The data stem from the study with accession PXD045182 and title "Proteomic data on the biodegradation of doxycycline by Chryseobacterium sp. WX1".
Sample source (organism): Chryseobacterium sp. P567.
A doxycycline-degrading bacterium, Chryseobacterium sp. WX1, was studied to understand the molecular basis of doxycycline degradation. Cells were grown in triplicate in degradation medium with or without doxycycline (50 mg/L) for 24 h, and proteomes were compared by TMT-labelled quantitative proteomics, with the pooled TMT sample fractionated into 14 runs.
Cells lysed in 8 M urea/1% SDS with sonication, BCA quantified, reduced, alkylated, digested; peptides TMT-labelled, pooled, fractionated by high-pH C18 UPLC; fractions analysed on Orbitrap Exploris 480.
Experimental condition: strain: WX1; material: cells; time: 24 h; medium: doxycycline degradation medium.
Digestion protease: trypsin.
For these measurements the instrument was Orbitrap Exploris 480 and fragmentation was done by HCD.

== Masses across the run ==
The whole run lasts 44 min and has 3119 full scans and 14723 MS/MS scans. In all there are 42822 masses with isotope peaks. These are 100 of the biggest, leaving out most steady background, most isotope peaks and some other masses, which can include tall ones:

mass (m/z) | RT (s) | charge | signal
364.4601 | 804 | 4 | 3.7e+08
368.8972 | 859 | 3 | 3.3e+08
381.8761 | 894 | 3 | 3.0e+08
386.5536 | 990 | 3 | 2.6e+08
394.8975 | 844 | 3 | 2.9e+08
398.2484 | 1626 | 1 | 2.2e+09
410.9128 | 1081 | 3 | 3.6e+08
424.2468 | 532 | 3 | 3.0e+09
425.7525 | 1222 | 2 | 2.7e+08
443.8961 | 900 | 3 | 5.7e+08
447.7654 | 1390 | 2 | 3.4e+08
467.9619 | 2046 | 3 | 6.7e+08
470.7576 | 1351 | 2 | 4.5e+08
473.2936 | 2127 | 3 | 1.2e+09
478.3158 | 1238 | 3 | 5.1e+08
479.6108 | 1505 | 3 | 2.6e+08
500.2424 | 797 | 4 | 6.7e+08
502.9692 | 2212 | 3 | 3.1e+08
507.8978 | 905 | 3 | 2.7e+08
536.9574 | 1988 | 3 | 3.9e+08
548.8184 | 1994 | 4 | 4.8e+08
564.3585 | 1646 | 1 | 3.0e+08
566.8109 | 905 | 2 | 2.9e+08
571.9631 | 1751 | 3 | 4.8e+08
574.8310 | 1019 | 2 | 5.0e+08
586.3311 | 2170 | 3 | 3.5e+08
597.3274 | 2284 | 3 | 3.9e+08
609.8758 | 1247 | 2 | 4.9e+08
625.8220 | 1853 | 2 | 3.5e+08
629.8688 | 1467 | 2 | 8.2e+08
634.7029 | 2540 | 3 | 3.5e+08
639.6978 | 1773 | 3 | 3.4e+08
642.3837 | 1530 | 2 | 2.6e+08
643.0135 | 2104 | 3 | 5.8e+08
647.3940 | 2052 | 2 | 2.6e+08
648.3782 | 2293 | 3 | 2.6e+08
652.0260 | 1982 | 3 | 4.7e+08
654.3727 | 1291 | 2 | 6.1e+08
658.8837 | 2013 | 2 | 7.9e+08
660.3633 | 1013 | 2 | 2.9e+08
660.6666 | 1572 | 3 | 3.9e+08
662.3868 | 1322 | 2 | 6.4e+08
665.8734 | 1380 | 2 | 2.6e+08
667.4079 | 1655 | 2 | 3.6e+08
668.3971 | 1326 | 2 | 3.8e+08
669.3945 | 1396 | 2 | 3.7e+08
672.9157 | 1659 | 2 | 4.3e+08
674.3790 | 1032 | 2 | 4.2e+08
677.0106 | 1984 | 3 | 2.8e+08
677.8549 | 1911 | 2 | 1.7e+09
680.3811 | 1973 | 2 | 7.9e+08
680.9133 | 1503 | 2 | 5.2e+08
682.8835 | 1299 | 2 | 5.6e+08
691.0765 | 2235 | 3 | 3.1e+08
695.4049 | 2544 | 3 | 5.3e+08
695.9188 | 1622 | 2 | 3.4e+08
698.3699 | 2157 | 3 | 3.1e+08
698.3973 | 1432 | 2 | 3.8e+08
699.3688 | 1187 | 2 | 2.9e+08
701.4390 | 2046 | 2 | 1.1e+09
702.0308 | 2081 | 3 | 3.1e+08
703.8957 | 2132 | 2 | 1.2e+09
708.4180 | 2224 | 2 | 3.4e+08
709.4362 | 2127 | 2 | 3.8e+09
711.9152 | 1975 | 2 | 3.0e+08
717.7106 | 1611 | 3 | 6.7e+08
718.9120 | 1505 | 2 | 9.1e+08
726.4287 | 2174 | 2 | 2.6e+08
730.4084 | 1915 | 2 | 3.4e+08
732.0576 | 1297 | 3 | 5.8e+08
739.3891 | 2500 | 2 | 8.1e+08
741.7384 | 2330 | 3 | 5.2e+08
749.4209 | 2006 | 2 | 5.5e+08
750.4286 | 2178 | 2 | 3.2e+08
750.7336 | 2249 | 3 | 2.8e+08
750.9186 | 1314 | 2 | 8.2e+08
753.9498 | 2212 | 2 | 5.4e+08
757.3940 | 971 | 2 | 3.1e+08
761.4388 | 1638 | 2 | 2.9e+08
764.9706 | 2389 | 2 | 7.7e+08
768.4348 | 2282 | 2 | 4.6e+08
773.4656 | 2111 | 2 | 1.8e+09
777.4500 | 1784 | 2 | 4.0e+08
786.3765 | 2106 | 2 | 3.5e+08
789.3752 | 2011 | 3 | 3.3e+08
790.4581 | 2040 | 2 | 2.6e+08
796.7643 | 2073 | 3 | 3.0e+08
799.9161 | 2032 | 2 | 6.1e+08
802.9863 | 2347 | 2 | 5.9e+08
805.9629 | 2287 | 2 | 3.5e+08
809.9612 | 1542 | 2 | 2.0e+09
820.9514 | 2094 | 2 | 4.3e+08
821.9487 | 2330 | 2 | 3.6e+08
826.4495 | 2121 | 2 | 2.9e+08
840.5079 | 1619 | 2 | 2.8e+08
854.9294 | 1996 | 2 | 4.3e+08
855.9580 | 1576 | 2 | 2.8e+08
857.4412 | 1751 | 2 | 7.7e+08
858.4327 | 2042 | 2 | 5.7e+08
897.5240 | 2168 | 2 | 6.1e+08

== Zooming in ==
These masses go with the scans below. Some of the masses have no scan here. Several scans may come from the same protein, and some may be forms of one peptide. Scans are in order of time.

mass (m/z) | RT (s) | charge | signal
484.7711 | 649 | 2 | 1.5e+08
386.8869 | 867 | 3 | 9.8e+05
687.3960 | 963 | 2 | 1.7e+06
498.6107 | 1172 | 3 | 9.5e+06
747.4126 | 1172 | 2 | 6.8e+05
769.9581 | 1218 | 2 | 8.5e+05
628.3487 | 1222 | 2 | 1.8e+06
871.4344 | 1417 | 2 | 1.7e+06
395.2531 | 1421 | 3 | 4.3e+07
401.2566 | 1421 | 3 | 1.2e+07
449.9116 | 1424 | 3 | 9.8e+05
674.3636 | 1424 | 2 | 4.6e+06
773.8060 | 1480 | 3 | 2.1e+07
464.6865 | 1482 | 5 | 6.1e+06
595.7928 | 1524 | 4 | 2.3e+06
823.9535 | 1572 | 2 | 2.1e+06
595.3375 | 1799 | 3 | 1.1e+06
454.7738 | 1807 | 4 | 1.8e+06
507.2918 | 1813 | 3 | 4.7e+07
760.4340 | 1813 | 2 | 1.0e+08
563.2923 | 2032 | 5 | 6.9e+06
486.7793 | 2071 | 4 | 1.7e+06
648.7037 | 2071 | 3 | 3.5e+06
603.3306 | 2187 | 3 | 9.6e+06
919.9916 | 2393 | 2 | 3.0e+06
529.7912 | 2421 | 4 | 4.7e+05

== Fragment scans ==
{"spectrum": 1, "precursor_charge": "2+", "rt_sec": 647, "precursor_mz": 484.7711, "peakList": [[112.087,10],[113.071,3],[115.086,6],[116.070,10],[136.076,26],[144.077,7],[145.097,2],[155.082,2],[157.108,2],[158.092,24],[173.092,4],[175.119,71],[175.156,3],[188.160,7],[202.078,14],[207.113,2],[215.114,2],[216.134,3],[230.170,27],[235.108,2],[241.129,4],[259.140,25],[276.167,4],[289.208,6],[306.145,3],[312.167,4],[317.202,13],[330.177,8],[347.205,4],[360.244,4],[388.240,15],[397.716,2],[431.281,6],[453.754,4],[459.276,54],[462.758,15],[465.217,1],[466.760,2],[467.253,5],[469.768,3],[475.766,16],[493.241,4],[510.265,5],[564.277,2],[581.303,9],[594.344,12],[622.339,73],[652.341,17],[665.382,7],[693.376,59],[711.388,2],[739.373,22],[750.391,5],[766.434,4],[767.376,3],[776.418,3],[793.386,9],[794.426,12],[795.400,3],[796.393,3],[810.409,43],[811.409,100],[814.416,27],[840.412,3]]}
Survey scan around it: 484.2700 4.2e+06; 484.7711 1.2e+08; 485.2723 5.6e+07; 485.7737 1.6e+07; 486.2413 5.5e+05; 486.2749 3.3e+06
Shortlist:
* (+229.16)-SAAYATR	99%
From: S-adenosylmethionine synthase (metK, A0A411DNV9, Chryseobacterium indologenes)
Fragment ions: 112.087 (Imm-R-17); 136.076 (Imm-Y); 145.097 (internal AT-28); 155.082 (internal AT-18); 157.108 (y1-18); 158.092 (y1-17); 173.092 (internal AT); 175.119 (y1); 207.113 (internal AY-28); 230.170 (cleaved tag); 235.108 (internal AY); 259.140 (y2-17); 276.167 (y2); 289.208 (a1); 306.145 (internal AAY); 317.202 (b1); 330.177 (y3-17); 347.205 (y3); 360.244 (a2); 388.240 (b2); 431.281 (a3); 459.276 (b3); 475.766 (precursor-18^2+); 493.241 (y4-17); 510.265 (y4); 564.277 (y5-17); 581.303 (y5); 594.344 (a4); 622.339 (b4); 652.341 (y6); 665.382 (a5); 693.376 (b5); 766.434 (a6); 776.418 (b6-18); 794.426 (b6)

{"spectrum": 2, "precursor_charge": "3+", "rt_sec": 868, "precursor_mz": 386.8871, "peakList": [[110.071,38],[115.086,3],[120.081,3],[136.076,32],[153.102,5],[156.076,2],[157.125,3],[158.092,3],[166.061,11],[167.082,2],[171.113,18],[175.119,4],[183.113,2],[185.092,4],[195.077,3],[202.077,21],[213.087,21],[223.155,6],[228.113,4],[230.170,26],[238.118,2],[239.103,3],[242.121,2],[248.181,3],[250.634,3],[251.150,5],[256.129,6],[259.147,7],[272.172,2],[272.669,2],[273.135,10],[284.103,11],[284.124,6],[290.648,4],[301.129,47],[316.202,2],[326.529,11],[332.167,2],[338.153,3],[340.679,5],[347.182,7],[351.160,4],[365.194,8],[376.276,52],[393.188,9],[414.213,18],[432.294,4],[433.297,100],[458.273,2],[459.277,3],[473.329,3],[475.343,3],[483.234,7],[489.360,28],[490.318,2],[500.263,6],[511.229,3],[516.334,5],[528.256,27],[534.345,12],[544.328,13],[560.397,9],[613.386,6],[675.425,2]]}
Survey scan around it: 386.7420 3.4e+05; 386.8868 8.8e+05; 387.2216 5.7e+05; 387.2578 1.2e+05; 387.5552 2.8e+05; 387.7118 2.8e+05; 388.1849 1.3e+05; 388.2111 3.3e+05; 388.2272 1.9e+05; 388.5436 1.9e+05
Shortlist:
* YHINPTGK(+229.16)	99%
From: S-adenosylmethionine synthase (metK, A0A411DNV9, Chryseobacterium indologenes)
Fragment ions: 110.071 (Imm-H); 136.076 (Imm-Y); 223.155 (internal HI-28); 230.170 (cleaved tag); 238.118 (internal PTG-18); 251.150 (internal HI); 256.129 (internal PTG); 273.135 (a2); 301.129 (b2); 316.202 (y4^2+); 365.194 (internal HIN); 376.276 (y1); 414.213 (b3); 433.297 (y2); 500.263 (a4); 511.229 (b4-17); 516.334 (y3-18); 528.256 (b4); 534.345 (y3); 613.386 (y4-18)

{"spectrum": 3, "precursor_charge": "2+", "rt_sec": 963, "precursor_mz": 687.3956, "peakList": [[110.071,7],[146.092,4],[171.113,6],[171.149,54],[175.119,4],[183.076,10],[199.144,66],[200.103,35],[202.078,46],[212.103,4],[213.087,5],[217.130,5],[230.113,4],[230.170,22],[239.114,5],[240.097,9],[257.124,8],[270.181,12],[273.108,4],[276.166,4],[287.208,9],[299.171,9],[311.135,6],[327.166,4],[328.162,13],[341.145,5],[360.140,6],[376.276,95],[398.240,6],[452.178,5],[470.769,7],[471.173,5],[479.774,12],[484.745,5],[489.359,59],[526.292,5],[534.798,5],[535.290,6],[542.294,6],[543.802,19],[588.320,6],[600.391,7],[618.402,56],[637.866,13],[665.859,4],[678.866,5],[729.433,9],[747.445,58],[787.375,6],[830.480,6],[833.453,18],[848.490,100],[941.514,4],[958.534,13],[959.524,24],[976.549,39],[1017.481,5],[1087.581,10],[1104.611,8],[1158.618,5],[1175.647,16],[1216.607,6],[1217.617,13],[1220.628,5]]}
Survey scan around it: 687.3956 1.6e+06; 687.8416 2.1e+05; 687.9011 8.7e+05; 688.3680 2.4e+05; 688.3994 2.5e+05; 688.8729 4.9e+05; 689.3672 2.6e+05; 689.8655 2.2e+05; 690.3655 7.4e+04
Shortlist:
* VVAQQTEEIK(+229.16)	99%
From: S-adenosylmethionine synthase (metK, A0A411DNV9, Chryseobacterium indologenes)
Fragment ions: 171.113 (internal VA); 171.149 (a2); 199.144 (b2); 200.103 (internal AQ); 212.103 (internal QT-18); 230.113 (internal QT); 230.170 (cleaved tag); 257.124 (internal QQ); 270.181 (b3); 299.171 (internal VAQ); 328.162 (internal AQQ); 360.140 (internal TEE); 376.276 (y1); 398.240 (b4); 479.774 (y6-18^2+); 489.359 (y2); 543.802 (y7-18^2+); 600.391 (y3-18); 618.402 (y3); 637.866 (y9^2+); 729.433 (y4-18); 747.445 (y4); 830.480 (y5-18); 848.490 (y5); 958.534 (y6-18); 959.524 (y6-17); 976.549 (y6); 1087.581 (y7-17); 1104.611 (y7); 1158.618 (y8-17); 1175.647 (y8)

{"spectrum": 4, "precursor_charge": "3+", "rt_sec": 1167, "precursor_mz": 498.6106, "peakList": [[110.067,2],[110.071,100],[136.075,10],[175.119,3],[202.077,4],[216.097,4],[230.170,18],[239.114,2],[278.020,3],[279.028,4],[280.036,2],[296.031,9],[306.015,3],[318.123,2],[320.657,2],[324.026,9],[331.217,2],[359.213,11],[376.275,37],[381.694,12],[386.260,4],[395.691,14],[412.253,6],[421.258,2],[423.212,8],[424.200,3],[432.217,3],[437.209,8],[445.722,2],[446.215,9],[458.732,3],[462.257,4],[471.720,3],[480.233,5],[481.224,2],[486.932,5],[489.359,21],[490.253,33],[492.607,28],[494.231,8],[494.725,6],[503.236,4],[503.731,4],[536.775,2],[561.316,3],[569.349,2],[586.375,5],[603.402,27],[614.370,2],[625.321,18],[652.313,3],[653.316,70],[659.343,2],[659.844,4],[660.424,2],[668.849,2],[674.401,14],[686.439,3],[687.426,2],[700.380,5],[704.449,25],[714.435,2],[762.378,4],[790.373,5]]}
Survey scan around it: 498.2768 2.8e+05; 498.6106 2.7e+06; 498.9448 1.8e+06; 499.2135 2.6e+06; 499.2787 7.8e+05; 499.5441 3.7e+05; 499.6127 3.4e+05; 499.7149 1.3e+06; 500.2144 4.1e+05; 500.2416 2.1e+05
Shortlist:
* (+229.16)-EMYHTNIK(+229.16)	99%
From: NAD-dependent epimerase/dehydratase family protein (EU348_03700, A0A411DIW4, Chryseobacterium indologenes)
Fragment ions: 110.071 (Imm-H); 136.075 (Imm-Y); 216.097 (internal TN); 230.170 (cleaved tag); 239.114 (internal HT); 331.217 (a1); 359.213 (b1); 376.275 (y1); 395.691 (b4^2+); 412.253 (y5-18^2+); 421.258 (y5^2+); 437.209 (b5-18^2+); 446.215 (b5^2+); 462.257 (a2); 489.359 (y2); 490.253 (b2); 492.607 (precursor-18^3+); 494.231 (b6-18^2+); 494.725 (b6-17^2+); 503.236 (b6^2+); 586.375 (y3-17); 603.402 (y3); 625.321 (a3); 653.316 (b3); 686.439 (y4-18); 687.426 (y4-17); 704.449 (y4); 762.378 (a4); 790.373 (b4)

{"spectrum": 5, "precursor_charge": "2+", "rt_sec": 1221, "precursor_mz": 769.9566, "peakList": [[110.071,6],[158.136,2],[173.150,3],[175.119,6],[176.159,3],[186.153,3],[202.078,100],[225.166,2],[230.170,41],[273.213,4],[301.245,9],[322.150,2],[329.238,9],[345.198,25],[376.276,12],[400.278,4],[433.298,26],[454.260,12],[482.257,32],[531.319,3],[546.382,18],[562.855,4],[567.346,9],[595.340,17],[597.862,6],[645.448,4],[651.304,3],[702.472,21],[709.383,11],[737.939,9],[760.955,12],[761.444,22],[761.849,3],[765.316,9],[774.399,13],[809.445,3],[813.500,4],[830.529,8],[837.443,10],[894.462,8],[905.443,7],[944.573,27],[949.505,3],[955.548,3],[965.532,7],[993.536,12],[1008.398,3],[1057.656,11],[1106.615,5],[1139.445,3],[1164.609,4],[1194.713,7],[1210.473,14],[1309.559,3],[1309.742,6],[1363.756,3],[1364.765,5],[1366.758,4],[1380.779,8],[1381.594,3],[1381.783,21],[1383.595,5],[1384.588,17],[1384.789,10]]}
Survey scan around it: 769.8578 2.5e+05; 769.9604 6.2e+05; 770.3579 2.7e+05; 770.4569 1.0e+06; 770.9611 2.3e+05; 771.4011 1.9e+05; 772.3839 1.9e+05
Shortlist:
* (+229.16)-DHINQGVIGK(+229.16)	99%
From: AraC family transcriptional regulator (EU348_02440, A0A411DIA3, Chryseobacterium indologenes)
Fragment ions: 110.071 (Imm-H); 230.170 (cleaved tag); 345.198 (b1); 376.276 (y1); 433.298 (y2); 454.260 (a2); 482.257 (b2); 546.382 (y3); 567.346 (a3); 595.340 (b3); 597.862 (y9^2+); 645.448 (y4); 702.472 (y5); 709.383 (b4); 760.955 (precursor-18^2+); 761.444 (precursor-17^2+); 809.445 (a5); 813.500 (y6-17); 830.529 (y6); 837.443 (b5); 894.462 (b6); 944.573 (y7); 965.532 (a7); 993.536 (b7); 1057.656 (y8); 1106.615 (b8); 1194.713 (y9)

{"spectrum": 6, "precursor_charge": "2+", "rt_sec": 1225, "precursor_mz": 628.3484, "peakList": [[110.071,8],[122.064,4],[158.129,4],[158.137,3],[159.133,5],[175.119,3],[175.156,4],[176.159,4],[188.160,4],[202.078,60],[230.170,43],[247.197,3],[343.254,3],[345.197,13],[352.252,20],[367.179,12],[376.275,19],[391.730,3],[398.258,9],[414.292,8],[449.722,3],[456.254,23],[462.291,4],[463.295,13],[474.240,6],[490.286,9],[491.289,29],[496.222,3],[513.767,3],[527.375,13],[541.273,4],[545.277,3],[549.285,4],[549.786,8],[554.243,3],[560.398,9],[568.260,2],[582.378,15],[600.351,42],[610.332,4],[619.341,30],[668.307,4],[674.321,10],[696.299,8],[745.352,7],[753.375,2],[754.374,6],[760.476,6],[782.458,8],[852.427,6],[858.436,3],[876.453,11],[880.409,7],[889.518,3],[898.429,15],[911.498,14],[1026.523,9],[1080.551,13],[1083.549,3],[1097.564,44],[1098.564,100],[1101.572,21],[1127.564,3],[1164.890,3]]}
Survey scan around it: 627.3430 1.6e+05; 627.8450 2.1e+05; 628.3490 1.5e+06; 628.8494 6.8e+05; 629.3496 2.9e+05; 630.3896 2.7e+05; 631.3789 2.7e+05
Shortlist:
* (+229.16)-DEAEALK(+229.16) and a sodium ion in place of a proton (+21.982 Da), position not fixed by the fragments	90%
From: Large ribosomal subunit protein bL12 (rplL, A0A1Z3W4W9, Chryseobacterium indologenes)
Fragment ions: 230.170 (cleaved tag); 345.197 (b1); 376.275 (y1); 391.730 (y5^2+); 456.254 (y6^2+); 474.240 (b2); 545.277 (b3); 560.398 (y3); 619.341 (precursor-18^2+); 668.307 (a4); 696.299 (b4); 782.458 (y5); 911.498 (y6)

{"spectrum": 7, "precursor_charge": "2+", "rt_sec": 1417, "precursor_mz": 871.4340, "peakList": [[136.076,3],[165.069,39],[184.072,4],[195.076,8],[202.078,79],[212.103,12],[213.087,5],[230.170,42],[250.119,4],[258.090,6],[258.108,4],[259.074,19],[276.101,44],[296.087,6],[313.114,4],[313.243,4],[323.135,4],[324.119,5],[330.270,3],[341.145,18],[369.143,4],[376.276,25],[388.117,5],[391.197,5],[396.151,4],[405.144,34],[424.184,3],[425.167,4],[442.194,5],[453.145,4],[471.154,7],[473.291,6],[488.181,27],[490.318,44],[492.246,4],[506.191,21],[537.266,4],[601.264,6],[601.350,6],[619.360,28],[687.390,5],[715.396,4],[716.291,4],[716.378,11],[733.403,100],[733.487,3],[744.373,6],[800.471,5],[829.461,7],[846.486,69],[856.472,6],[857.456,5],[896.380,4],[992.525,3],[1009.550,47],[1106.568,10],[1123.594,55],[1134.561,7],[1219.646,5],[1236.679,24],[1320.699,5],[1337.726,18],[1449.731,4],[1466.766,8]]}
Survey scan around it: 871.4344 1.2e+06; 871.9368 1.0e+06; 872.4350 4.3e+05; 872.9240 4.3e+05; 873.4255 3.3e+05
Shortlist:
* M(+15.99)QETLNYINENK(+229.16)	99%
From: a variant or close relative of Dipeptidase (EU348_02590, A0A411DI90, Chryseobacterium indologenes)
Fragment ions: 136.076 (Imm-Y); 212.103 (b2-64); 230.170 (cleaved tag); 258.090 (b2-18); 258.108 (internal QE); 259.074 (b2-17); 276.101 (b2); 341.145 (b3-64); 376.276 (y1); 388.117 (b3-17); 391.197 (internal LNY); 405.144 (b3); 442.194 (b4-64); 473.291 (y2-17); 488.181 (b4-18); 490.318 (y2); 492.246 (internal TLNY); 506.191 (b4); 601.264 (b5-18); 601.350 (y3-18); 619.360 (y3); 715.396 (y4-18); 716.291 (b6-17); 716.378 (y4-17); 733.403 (y4); 829.461 (y5-17); 846.486 (y5); 896.380 (b7); 992.525 (y6-17); 1009.550 (y6); 1106.568 (y7-17); 1123.594 (y7); 1219.646 (y8-17); 1236.679 (y8); 1320.699 (y9-17); 1337.726 (y9); 1449.731 (y10-17); 1466.766 (y10)

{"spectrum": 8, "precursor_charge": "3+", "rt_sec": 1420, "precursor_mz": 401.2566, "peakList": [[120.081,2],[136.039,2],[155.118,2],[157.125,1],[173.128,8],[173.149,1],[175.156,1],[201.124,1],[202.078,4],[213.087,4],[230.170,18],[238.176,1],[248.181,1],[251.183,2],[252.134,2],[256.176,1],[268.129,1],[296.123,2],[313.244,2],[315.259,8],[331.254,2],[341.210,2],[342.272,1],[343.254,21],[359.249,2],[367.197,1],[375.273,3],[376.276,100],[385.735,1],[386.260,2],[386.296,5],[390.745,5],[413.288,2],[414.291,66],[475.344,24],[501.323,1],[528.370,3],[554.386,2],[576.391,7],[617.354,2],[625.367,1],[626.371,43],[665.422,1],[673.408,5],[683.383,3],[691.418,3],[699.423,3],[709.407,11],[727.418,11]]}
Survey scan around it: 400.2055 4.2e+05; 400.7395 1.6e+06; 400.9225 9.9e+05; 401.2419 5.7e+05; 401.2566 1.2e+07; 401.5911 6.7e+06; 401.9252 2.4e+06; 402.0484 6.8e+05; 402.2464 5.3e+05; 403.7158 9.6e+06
Shortlist:
* (+229.16)-IAPDTVK(+229.16)	99%
From: Dipeptidase (EU348_02590, A0A411DI90, Chryseobacterium indologenes)
Fragment ions: 173.128 (internal TV-28); 201.124 (internal TV); 213.087 (internal PD); 230.170 (cleaved tag); 238.176 (y2^2+); 315.259 (a1); 343.254 (b1); 359.249 (y1-17); 376.276 (y1); 385.735 (y5-18^2+); 386.296 (a2); 414.291 (b2); 475.344 (y2); 576.391 (y3); 626.371 (b4); 673.408 (y4-18); 691.418 (y4); 699.423 (a5); 709.407 (b5-18); 727.418 (b5)

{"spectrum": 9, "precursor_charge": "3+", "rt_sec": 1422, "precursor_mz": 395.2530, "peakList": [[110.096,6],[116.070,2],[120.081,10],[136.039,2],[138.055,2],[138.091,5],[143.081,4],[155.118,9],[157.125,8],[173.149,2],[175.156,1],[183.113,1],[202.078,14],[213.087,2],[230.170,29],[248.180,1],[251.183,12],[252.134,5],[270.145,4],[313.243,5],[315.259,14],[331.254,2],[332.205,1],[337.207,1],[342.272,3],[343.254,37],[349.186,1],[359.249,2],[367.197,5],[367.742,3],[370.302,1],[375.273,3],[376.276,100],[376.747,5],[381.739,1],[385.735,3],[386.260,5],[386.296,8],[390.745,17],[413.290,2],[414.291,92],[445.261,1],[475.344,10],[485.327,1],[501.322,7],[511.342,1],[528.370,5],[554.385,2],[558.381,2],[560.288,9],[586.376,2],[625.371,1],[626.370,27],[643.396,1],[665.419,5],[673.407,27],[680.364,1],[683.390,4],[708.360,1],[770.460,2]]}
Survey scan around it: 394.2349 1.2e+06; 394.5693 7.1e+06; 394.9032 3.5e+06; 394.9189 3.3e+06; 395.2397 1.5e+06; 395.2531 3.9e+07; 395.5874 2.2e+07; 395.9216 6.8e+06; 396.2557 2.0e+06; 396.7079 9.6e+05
Compared with scan 8, this peptide measures about 18.01 Da lighter. Shared peaks include scan 8's b1, b2, b4, y1 and y2. Shifted by that mass: scan 8's y3 to 558.381, y4 to 673.407.
Shortlist:
* (+229.16)-IAPDT(-18.01)VK(+229.16)	90%
From: Dipeptidase (EU348_02590, A0A411DI90, Chryseobacterium indologenes)
Fragment ions: 155.118 (internal T(-18.01)V-28); 183.113 (internal T(-18.01)V); 213.087 (internal PD); 230.170 (cleaved tag); 315.259 (a1); 337.207 (y4^2+); 343.254 (b1); 359.249 (y1-17); 376.276 (y1); 385.735 (y5^2+); 386.296 (a2); 414.291 (b2); 475.344 (y2); 511.342 (b3); 558.381 (y3); 626.370 (b4); 673.407 (y4); 770.460 (y5)

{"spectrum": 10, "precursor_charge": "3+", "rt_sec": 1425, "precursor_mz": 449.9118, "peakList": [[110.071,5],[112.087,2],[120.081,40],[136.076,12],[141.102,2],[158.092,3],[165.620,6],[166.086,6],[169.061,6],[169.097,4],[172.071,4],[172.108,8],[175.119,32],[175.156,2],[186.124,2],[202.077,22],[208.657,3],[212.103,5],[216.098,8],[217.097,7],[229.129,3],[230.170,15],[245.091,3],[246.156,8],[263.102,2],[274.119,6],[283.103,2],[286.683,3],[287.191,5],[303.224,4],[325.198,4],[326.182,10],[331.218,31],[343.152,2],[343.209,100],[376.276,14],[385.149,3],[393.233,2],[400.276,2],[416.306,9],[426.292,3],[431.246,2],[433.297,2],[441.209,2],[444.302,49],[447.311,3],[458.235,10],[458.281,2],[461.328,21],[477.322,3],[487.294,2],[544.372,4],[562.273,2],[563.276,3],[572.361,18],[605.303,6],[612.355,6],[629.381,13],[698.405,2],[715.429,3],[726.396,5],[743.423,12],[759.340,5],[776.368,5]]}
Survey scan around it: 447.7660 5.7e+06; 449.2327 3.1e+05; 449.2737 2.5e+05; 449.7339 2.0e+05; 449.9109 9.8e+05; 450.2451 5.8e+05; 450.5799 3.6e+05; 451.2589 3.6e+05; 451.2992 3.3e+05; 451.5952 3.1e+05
Shortlist:
* (+229.16)-TLQGNFDPAR	99%
From: Uroporphyrinogen decarboxylase (hemE, A0A0N0ZW07, Chryseobacterium indologenes)
Fragment ions: 112.087 (Imm-R-17); 120.081 (Imm-F); 141.102 (internal PA-28); 158.092 (y1-17); 169.097 (internal PA); 172.071 (internal GN); 172.108 (y3^2+); 175.119 (y1); 229.129 (y2-17); 230.170 (cleaved tag); 246.156 (y2); 263.102 (internal FD); 303.224 (a1); 325.198 (y3-18); 326.182 (y3-17); 331.218 (b1); 343.209 (y3); 416.306 (a2); 426.292 (b2-18); 441.209 (y4-17); 444.302 (b2); 458.235 (y4); 572.361 (b3); 605.303 (y5); 612.355 (b4-17); 629.381 (b4); 715.429 (a5); 726.396 (b5-17); 743.423 (b5); 759.340 (y7-17); 776.368 (y7)

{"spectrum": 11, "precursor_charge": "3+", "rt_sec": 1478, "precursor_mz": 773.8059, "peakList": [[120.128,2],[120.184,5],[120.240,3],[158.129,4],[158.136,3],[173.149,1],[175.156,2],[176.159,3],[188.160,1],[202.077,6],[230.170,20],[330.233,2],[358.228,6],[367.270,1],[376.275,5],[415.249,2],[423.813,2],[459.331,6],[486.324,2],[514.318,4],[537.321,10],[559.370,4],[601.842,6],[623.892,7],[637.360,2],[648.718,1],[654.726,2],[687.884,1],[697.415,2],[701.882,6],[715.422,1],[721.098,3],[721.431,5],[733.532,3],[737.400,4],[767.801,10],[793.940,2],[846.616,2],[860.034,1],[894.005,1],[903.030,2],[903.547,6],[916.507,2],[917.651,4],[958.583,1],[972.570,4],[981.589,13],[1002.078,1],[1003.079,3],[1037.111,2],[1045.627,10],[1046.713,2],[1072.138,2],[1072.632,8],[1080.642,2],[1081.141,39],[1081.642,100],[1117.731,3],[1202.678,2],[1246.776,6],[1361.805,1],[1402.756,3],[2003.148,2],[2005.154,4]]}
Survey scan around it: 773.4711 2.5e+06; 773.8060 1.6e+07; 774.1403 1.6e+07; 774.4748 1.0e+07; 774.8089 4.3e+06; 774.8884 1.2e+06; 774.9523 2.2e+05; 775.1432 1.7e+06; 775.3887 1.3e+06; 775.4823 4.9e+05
Shortlist:
* (+229.16)-QGVSK(+229.16)DEAEALK(+229.16)K(+229.16)	99%
From: Large ribosomal subunit protein bL12 (rplL, A0A1Z3W4W9, Chryseobacterium indologenes)
Fragment ions: 230.170 (cleaved tag); 330.233 (a1); 358.228 (b1); 367.270 (y2^2+); 376.275 (y1); 415.249 (b2); 423.813 (y3^2+); 459.331 (y4^2+); 486.324 (a3); 514.318 (b3); 537.321 (b6^2+); 559.370 (y6^2+); 601.842 (b7^2+); 623.892 (y7^2+); 637.360 (b8^2+); 701.882 (b9^2+); 733.532 (y2); 737.400 (b10^2+); 767.801 (precursor-18^3+); 793.940 (b11^2+); 846.616 (y3); 860.034 (y9^2+); 903.547 (y10^2+); 917.651 (y4); 972.570 (b12^2+); 981.589 (y12^2+); 1117.731 (y6); 1202.678 (b7); 1246.776 (y7); 1361.805 (y8); 1402.756 (b9)

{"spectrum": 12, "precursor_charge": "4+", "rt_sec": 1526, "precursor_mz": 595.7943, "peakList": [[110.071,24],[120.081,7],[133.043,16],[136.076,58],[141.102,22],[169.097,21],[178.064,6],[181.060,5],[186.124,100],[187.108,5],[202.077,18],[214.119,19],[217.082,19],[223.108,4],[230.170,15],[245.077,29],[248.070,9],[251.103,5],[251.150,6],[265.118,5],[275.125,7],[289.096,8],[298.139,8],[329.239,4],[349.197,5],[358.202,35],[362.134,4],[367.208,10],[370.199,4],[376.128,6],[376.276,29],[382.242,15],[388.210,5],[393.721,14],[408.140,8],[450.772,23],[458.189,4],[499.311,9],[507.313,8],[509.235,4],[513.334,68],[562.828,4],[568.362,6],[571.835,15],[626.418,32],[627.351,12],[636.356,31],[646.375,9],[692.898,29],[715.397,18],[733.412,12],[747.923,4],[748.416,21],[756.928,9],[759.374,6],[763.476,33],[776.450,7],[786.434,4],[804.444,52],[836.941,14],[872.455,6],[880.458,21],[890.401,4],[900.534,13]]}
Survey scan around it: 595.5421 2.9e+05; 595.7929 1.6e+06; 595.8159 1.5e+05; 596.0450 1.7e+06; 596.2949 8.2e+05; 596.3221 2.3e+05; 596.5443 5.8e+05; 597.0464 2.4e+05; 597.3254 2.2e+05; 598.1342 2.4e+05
Shortlist:
* NVDEYSC(+57.02)QLEEIHHIHK(+229.16)	99%
From: 4-hydroxy-tetrahydrodipicolinate reductase (dapB, A0A411DQU4, Chryseobacterium indologenes)
Fragment ions: 110.071 (Imm-H); 133.043 (Imm-C(cam)); 136.076 (Imm-Y); 186.124 (a2); 214.119 (b2); 217.082 (internal DE-28); 223.108 (internal YS-28); 230.170 (cleaved tag); 245.077 (internal DE); 248.070 (internal SC(+57.02)); 251.103 (internal YS); 251.150 (internal IH); 275.125 (internal HH); 289.096 (internal C(+57.02)Q); 376.128 (internal SC(+57.02)Q); 376.276 (y1); 382.242 (y4^2+); 388.210 (internal IHH); 408.140 (internal DEY); 450.772 (y5^2+); 458.189 (b4); 507.313 (y6^2+); 509.235 (internal EEIH); 513.334 (y2); 562.828 (y7-18^2+); 571.835 (y7^2+); 626.418 (y3); 627.351 (y8-18^2+); 636.356 (y8^2+); 692.898 (y9^2+); 747.923 (y10-18^2+); 748.416 (y10-17^2+); 756.928 (y10^2+); 763.476 (y4); 836.941 (y11^2+); 880.458 (y12^2+); 900.534 (y5)

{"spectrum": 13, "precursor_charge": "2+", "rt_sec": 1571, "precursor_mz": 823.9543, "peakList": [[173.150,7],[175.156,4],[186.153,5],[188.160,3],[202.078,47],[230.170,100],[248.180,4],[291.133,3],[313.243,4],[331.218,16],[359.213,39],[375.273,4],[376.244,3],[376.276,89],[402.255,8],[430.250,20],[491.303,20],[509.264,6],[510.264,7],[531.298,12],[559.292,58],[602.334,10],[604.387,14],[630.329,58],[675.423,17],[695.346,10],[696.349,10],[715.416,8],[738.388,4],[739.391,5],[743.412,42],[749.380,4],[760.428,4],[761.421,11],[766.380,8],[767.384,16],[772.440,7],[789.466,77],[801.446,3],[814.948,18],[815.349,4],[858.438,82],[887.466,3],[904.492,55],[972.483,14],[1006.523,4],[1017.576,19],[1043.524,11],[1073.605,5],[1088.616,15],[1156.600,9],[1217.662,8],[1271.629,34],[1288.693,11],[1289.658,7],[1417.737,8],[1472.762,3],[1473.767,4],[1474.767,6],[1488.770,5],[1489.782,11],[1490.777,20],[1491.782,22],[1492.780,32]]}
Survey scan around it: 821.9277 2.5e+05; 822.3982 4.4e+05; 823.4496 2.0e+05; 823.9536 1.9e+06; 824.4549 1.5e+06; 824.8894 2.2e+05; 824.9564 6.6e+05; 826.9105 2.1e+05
Shortlist:
* (+229.16)-EAEALN(+0.98)NALDK(+229.16)	99%
From: DUF937 domain-containing protein (EU348_02055, A0A411DI01, Chryseobacterium indologenes)
Fragment ions: 230.170 (cleaved tag); 331.218 (a1); 359.213 (b1); 376.276 (y1); 402.255 (a2); 430.250 (b2); 491.303 (y2); 531.298 (a3); 559.292 (b3); 602.334 (a4); 604.387 (y3); 630.329 (b4); 675.423 (y4); 715.416 (a5); 743.412 (b5); 772.440 (y5-17); 789.466 (y5); 814.948 (precursor-18^2+); 858.438 (b6); 887.466 (y6-17); 904.492 (y6); 972.483 (b7); 1017.576 (y7); 1043.524 (b8); 1088.616 (y8); 1156.600 (b9); 1217.662 (y9); 1271.629 (b10); 1288.693 (y10)

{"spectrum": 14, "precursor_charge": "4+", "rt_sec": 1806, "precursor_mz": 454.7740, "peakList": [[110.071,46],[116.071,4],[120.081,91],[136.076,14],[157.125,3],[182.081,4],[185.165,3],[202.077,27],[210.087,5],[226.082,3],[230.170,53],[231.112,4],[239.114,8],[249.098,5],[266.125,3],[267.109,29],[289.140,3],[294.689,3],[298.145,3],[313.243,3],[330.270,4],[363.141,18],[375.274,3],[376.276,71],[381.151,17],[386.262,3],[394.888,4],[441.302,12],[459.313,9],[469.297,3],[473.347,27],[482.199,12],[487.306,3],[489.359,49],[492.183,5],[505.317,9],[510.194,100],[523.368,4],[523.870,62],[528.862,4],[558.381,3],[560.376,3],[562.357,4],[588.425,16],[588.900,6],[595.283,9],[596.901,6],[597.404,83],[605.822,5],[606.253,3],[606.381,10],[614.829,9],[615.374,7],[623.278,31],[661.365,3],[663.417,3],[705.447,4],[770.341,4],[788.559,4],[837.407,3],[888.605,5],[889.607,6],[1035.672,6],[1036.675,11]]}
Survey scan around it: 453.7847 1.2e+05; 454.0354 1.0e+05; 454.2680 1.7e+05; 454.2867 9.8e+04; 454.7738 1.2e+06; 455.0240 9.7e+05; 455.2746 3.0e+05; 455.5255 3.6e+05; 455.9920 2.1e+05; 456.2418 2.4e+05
Shortlist:
* HENEIFTK(+229.16)VLK(+229.16)	99%
From: DNA-binding protein (AOB46_18945, A0A0N0ZV13, Chryseobacterium indologenes)
Fragment ions: 110.071 (Imm-H); 120.081 (Imm-F); 230.170 (cleaved tag); 239.114 (a2); 249.098 (b2-18); 267.109 (b2); 363.141 (b3-18); 376.276 (y1); 381.151 (b3); 441.302 (internal TK(+229.16)-18); 459.313 (internal TK(+229.16)); 473.347 (y4^2+); 482.199 (a4); 489.359 (y2); 492.183 (b4-18); 510.194 (b4); 523.870 (y5^2+); 558.381 (internal TK(+229.16)V); 588.425 (y3); 595.283 (a5); 597.404 (y6^2+); 605.822 (b8-18^2+); 606.253 (b5-17); 606.381 (internal FTK(+229.16)); 614.829 (b8^2+); 623.278 (b5); 705.447 (internal FTK(+229.16)V); 770.341 (b6)

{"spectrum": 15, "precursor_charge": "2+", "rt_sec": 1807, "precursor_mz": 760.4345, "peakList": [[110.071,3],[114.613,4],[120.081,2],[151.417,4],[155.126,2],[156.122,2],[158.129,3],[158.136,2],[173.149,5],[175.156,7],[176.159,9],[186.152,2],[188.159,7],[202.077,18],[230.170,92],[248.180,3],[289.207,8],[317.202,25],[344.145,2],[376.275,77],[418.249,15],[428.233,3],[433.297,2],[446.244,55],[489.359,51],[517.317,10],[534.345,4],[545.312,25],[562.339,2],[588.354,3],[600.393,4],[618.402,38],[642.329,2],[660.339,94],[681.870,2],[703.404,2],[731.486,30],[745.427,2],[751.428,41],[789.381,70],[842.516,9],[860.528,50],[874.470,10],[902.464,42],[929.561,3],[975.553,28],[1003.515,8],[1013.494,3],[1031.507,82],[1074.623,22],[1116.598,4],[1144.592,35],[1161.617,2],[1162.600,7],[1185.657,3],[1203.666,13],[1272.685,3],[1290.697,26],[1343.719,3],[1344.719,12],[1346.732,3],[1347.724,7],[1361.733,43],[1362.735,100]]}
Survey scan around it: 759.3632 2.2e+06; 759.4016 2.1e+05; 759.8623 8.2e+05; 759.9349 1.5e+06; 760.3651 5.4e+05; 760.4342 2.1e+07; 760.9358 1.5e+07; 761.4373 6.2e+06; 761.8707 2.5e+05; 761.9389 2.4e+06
Shortlist:
* (+229.16)-SEVDEIEIK(+229.16)	99%
From: 4-hydroxy-tetrahydrodipicolinate reductase (dapB, A0A411DQU4, Chryseobacterium indologenes)
Fragment ions: 230.170 (cleaved tag); 289.207 (a1); 317.202 (b1); 344.145 (internal EVD); 376.275 (y1); 418.249 (a2); 428.233 (b2-18); 446.244 (b2); 489.359 (y2); 517.317 (a3); 545.312 (b3); 600.393 (y3-18); 618.402 (y3); 642.329 (b4-18); 660.339 (b4); 731.486 (y4); 751.428 (precursor-18^2+); 789.381 (b5); 842.516 (y5-18); 860.528 (y5); 874.470 (a6); 902.464 (b6); 975.553 (y6); 1003.515 (a7); 1013.494 (b7-18); 1031.507 (b7); 1074.623 (y7); 1116.598 (a8); 1144.592 (b8); 1185.657 (y8-18); 1203.666 (y8)

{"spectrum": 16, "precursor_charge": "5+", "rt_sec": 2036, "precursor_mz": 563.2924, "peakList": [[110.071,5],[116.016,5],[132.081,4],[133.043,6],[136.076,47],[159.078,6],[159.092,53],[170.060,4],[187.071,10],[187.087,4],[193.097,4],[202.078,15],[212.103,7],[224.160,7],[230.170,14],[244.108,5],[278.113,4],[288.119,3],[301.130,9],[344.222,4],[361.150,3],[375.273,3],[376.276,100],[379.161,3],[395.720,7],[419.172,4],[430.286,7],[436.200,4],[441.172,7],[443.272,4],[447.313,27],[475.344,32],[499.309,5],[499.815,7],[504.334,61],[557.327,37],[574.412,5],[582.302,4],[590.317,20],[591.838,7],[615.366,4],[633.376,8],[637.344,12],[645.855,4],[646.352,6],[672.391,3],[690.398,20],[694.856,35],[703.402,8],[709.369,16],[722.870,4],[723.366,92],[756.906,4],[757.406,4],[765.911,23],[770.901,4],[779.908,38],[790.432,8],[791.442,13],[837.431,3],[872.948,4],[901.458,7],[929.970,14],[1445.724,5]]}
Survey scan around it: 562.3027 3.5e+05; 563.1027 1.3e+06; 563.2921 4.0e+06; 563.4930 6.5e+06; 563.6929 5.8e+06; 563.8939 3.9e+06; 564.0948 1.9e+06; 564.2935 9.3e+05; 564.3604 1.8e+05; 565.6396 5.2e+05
Shortlist:
* (+229.16)-TSIRPTLDC(+57.02)N(+0.98)GIWGGYTGEGAK(+229.16)	99%
From: Dipeptidase (EU348_02590, A0A411DI90, Chryseobacterium indologenes)
Fragment ions: 133.043 (Imm-C(cam)); 136.076 (Imm-Y); 159.078 (internal TG); 159.092 (Imm-W); 187.071 (internal GE); 224.160 (y2^2+); 230.170 (cleaved tag); 244.108 (internal WG); 278.113 (internal GGY); 288.119 (internal TGE); 301.130 (internal WGG); 344.222 (b4^2+); 376.276 (y1); 379.161 (internal GGYT); 430.286 (y2-17); 443.272 (b6^2+); 447.313 (y2); 499.815 (b7^2+); 504.334 (y3); 557.327 (b8^2+); 615.366 (y4-18); 633.376 (y4); 637.344 (b9^2+); 672.391 (y5-18); 690.398 (y5); 694.856 (b10^2+); 723.366 (b11^2+); 770.901 (b12-18^2+); 779.908 (b12^2+); 791.442 (y6); 872.948 (b13^2+); 901.458 (b14^2+); 929.970 (b15^2+); 1445.724 (b11)

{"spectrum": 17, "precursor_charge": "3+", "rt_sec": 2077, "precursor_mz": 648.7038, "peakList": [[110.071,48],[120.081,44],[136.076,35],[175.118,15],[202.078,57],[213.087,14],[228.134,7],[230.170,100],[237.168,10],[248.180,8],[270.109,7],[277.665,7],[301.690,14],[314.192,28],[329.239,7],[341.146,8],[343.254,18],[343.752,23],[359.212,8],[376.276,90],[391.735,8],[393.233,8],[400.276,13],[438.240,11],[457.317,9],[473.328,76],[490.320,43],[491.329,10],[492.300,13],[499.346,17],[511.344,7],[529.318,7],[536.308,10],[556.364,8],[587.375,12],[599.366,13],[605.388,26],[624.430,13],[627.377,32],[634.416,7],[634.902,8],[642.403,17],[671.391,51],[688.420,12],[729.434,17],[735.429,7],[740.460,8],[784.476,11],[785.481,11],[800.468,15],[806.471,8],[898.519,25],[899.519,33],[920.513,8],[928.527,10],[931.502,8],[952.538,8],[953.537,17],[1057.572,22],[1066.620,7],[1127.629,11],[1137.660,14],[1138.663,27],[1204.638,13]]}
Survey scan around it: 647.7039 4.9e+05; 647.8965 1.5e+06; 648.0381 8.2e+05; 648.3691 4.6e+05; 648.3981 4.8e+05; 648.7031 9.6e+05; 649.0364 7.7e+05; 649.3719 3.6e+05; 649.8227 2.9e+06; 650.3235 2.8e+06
Shortlist:
* (+229.16)-ELGISAQEFIHNK(+229.16)	99%
From: AraC family transcriptional regulator (EU348_02440, A0A411DIA3, Chryseobacterium indologenes)
Fragment ions: 110.071 (Imm-H); 120.081 (Imm-F); 230.170 (cleaved tag); 314.192 (y3^2+); 359.212 (b1); 376.276 (y1); 490.320 (y2); 529.318 (b3); 627.377 (y3); 642.403 (b4); 729.434 (b5); 740.460 (y4); 800.468 (b6); 928.527 (b7); 1057.572 (b8); 1204.638 (b9)

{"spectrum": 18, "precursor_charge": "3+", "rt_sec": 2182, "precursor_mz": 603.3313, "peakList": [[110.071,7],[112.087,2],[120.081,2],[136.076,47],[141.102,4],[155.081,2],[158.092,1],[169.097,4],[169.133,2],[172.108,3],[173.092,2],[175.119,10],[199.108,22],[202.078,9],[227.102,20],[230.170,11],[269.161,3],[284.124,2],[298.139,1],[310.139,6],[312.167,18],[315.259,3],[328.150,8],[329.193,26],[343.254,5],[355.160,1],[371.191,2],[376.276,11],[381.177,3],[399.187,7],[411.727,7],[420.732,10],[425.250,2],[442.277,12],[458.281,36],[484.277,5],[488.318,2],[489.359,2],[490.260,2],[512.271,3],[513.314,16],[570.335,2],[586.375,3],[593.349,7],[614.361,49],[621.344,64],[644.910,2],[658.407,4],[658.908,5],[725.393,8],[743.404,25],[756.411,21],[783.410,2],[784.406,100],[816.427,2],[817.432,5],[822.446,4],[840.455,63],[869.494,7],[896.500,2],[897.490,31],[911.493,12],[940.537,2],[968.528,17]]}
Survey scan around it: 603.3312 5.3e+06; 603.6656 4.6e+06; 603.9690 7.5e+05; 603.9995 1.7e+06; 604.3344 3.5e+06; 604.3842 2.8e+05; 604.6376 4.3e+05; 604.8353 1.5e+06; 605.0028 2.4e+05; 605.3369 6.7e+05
Shortlist:
* (+229.16)-IDYYIAPETALPGR	80%
* (+229.16)-IDYYLAPETALPGR	15%
The I/L forms fit the peaks equally well.
From: Apolipoprotein N-acyltransferase (lnt, A0A411DK66, Chryseobacterium indologenes)
Fragment ions under the best match: 112.087 (Imm-R-17); 136.076 (Imm-Y); 141.102 (internal AP-28); 155.081 (internal PG); 158.092 (y1-17); 169.097 (internal AP); 173.092 (internal TA); 175.119 (y1); 199.108 (internal PE-28); 227.102 (internal PE); 230.170 (cleaved tag); 298.139 (internal APE); 310.139 (internal PET-18); 312.167 (y3-17); 315.259 (a1); 328.150 (internal PET); 329.193 (y3); 343.254 (b1); 399.187 (internal APET); 411.727 (y8-18^2+); 420.732 (y8^2+); 425.250 (y4-17); 442.277 (y4); 458.281 (b2); 512.271 (internal PETAL); 513.314 (y5); 593.349 (a3); 614.361 (y6); 621.344 (b3); 725.393 (y7-18); 743.404 (y7); 756.411 (a4); 784.406 (b4); 822.446 (y8-18); 840.455 (y8); 869.494 (a5); 897.490 (b5); 911.493 (y9); 940.537 (a6); 968.528 (b6)

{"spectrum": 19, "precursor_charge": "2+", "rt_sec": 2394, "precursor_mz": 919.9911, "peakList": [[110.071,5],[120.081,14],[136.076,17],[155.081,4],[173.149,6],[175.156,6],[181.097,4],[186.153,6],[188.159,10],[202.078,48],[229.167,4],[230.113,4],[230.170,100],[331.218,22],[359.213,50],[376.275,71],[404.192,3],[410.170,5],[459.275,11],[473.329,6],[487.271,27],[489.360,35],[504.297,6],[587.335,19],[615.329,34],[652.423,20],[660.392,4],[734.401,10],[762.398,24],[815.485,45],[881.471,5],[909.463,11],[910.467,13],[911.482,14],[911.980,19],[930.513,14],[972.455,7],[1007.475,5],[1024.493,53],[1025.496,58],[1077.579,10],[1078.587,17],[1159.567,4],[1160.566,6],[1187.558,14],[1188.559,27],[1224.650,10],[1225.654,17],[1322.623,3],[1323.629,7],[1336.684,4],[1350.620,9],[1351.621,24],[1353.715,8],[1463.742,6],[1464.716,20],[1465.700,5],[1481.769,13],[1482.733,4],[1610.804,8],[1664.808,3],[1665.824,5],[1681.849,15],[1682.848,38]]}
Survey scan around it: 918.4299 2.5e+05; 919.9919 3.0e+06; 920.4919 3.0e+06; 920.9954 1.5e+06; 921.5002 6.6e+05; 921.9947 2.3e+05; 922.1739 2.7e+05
Shortlist:
* (+229.16)-EQQFFDYYLK(+229.16)	99%
From: S9 family peptidase (EG352_11715, A0AAD1DVF7, Chryseobacterium indologenes)
Fragment ions: 120.081 (Imm-F); 136.076 (Imm-Y); 230.170 (cleaved tag); 331.218 (a1); 359.213 (b1); 376.275 (y1); 404.192 (internal QQF); 410.170 (internal FFD); 459.275 (a2); 487.271 (b2); 489.360 (y2); 587.335 (a3); 615.329 (b3); 652.423 (y3); 734.401 (a4); 762.398 (b4); 815.485 (y4); 881.471 (a5); 909.463 (b5); 910.467 (b5 isotope); 911.482 (precursor-17^2+); 911.980 (precursor-17^2+ isotope); 930.513 (y5); 1007.475 (b6-17); 1024.493 (b6); 1025.496 (b6 isotope); 1077.579 (y6); 1159.567 (a7); 1187.558 (b7); 1224.650 (y7); 1322.623 (a8); 1350.620 (b8); 1463.742 (y9-17)

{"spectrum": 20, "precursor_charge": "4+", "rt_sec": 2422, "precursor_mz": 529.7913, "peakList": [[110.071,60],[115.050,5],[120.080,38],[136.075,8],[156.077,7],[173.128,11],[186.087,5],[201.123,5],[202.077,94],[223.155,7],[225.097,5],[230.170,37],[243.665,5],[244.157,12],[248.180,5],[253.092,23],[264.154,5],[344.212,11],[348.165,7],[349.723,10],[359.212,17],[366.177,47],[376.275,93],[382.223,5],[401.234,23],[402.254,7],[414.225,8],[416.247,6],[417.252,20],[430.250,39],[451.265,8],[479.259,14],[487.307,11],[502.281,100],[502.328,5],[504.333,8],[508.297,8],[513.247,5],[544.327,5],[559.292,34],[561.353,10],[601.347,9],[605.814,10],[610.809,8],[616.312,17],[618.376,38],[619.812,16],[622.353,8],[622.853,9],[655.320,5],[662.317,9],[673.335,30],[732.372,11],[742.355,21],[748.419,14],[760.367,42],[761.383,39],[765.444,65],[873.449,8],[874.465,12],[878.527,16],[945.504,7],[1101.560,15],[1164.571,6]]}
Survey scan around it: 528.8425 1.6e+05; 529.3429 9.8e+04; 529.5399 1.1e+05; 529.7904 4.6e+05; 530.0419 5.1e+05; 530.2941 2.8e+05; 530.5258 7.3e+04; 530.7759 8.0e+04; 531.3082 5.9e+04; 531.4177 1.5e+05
Shortlist:
* (+229.16)-Q(+0.98)AEGGSILDHIFGGQK(+229.16)	99%
From: DUF937 domain-containing protein (EU348_02055, A0A411DI01, Chryseobacterium indologenes)
Fragment ions: 110.071 (Imm-H); 115.050 (internal GG); 120.080 (Imm-F); 173.128 (internal SI-28); 186.087 (internal GQ); 201.123 (internal SI); 225.097 (internal DH-28); 230.170 (cleaved tag); 244.157 (y2-17^2+); 253.092 (internal DH); 359.212 (b1); 366.177 (internal LDH); 376.275 (y1); 402.254 (a2); 430.250 (b2); 479.259 (internal ILDH); 487.307 (y2-17); 504.333 (y2); 508.297 (y7^2+); 513.247 (internal DHIF); 544.327 (y3-17); 559.292 (b3); 561.353 (y3); 601.347 (y4-17); 610.809 (b10-18^2+); 616.312 (b4); 618.376 (y4); 619.812 (b10^2+); 622.353 (y9^2+); 622.853 (y9^2+ isotope); 655.320 (b5-18); 673.335 (b5); 732.372 (a6); 742.355 (b6-18); 748.419 (y5-17); 760.367 (b6); 765.444 (y5); 873.449 (b7); 878.527 (y6); 1101.560 (b9)

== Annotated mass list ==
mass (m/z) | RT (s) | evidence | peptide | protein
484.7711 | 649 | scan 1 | (+229.16)-SAAYATR | metK
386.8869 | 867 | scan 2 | YHINPTGK(+229.16) | metK
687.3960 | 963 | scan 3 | VVAQQTEEIK(+229.16) | metK
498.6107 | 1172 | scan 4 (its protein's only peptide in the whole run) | (+229.16)-EMYHTNIK(+229.16) | NAD-dependent epimerase/dehydratase family protein (A0A411DIW4) (rests on one peptide)
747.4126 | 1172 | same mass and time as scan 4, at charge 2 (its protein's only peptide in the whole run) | (+229.16)-EMYHTNIK(+229.16) | NAD-dependent epimerase/dehydratase family protein (A0A411DIW4) (rests on one peptide)
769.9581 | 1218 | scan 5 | (+229.16)-DHINQGVIGK(+229.16) | AraC family transcriptional regulator (A0A411DIA3)
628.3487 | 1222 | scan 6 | (+229.16)-DEAEALK(+229.16) and a sodium ion in place of a proton (+21.982 Da), position not fixed by the fragments | rplL
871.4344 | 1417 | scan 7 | M(+15.99)QETLNYINENK(+229.16) | a variant or close relative of Dipeptidase (A0A411DI90)
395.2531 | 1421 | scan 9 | (+229.16)-IAPDT(-18.01)VK(+229.16) | Dipeptidase (A0A411DI90)
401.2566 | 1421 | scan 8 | (+229.16)-IAPDTVK(+229.16) | Dipeptidase (A0A411DI90)
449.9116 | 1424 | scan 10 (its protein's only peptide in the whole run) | (+229.16)-TLQGNFDPAR | hemE (rests on one peptide)
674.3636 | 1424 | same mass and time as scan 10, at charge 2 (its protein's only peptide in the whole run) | (+229.16)-TLQGNFDPAR | hemE (rests on one peptide)
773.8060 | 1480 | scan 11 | (+229.16)-QGVSK(+229.16)DEAEALK(+229.16)K(+229.16) | rplL
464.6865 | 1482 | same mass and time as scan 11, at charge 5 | (+229.16)-QGVSK(+229.16)DEAEALK(+229.16)K(+229.16) | rplL
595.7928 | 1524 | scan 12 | NVDEYSC(+57.02)QLEEIHHIHK(+229.16) | dapB
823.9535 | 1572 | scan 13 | (+229.16)-EAEALN(+0.98)NALDK(+229.16) | DUF937 domain-containing protein (A0A411DI01)
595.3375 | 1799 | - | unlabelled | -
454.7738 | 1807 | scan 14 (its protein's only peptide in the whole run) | HENEIFTK(+229.16)VLK(+229.16) | DNA-binding protein (A0A0N0ZV13) (rests on one peptide)
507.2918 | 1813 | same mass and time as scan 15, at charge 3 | (+229.16)-SEVDEIEIK(+229.16) | dapB
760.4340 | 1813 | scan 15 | (+229.16)-SEVDEIEIK(+229.16) | dapB
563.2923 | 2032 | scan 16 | (+229.16)-TSIRPTLDC(+57.02)N(+0.98)GIWGGYTGEGAK(+229.16) | Dipeptidase (A0A411DI90)
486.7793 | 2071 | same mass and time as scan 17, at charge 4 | (+229.16)-ELGISAQEFIHNK(+229.16) | AraC family transcriptional regulator (A0A411DIA3)
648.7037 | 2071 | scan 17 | (+229.16)-ELGISAQEFIHNK(+229.16) | AraC family transcriptional regulator (A0A411DIA3)
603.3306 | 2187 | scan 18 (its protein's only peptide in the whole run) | (+229.16)-IDYYIAPETALPGR (I or L uncertain) | lnt (rests on one peptide)
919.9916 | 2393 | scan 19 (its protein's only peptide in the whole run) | (+229.16)-EQQFFDYYLK(+229.16) | S9 family peptidase (A0AAD1DVF7) (rests on one peptide)
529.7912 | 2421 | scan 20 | (+229.16)-Q(+0.98)AEGGSILDHIFGGQK(+229.16) | DUF937 domain-containing protein (A0A411DI01)

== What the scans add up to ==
- Scans 1, 2 and 3: 3 peptides of S-adenosylmethionine synthase (metK, A0A411DNV9, Chryseobacterium indologenes). These scans cover residues 224-233, 242-249 and 293-299 of its 426 residues.
- Scans 5 and 17: 2 peptides of AraC family transcriptional regulator (EU348_02440, A0A411DIA3, Chryseobacterium indologenes). These scans cover residues 186-195 and 238-250 of its 300 residues.
- Scans 6 and 11: 2 peptides of Large ribosomal subunit protein bL12 (rplL, A0A1Z3W4W9, Chryseobacterium indologenes). These scans cover residues 98-110 of its 122 residues.
- Scans 7, 8, 9 and 16: 3 peptides of Dipeptidase (EU348_02590, A0A411DI90, Chryseobacterium indologenes) or of its close relatives.
- Scans 12 and 15: 2 peptides of 4-hydroxy-tetrahydrodipicolinate reductase (dapB, A0A411DQU4, Chryseobacterium indologenes). These scans cover residues 119-135 and 190-198 of its 233 residues.
- Scans 13 and 20: 2 peptides of DUF937 domain-containing protein (EU348_02055, A0A411DI01, Chryseobacterium indologenes). These scans cover residues 54-64 and 81-96 of its 218 residues.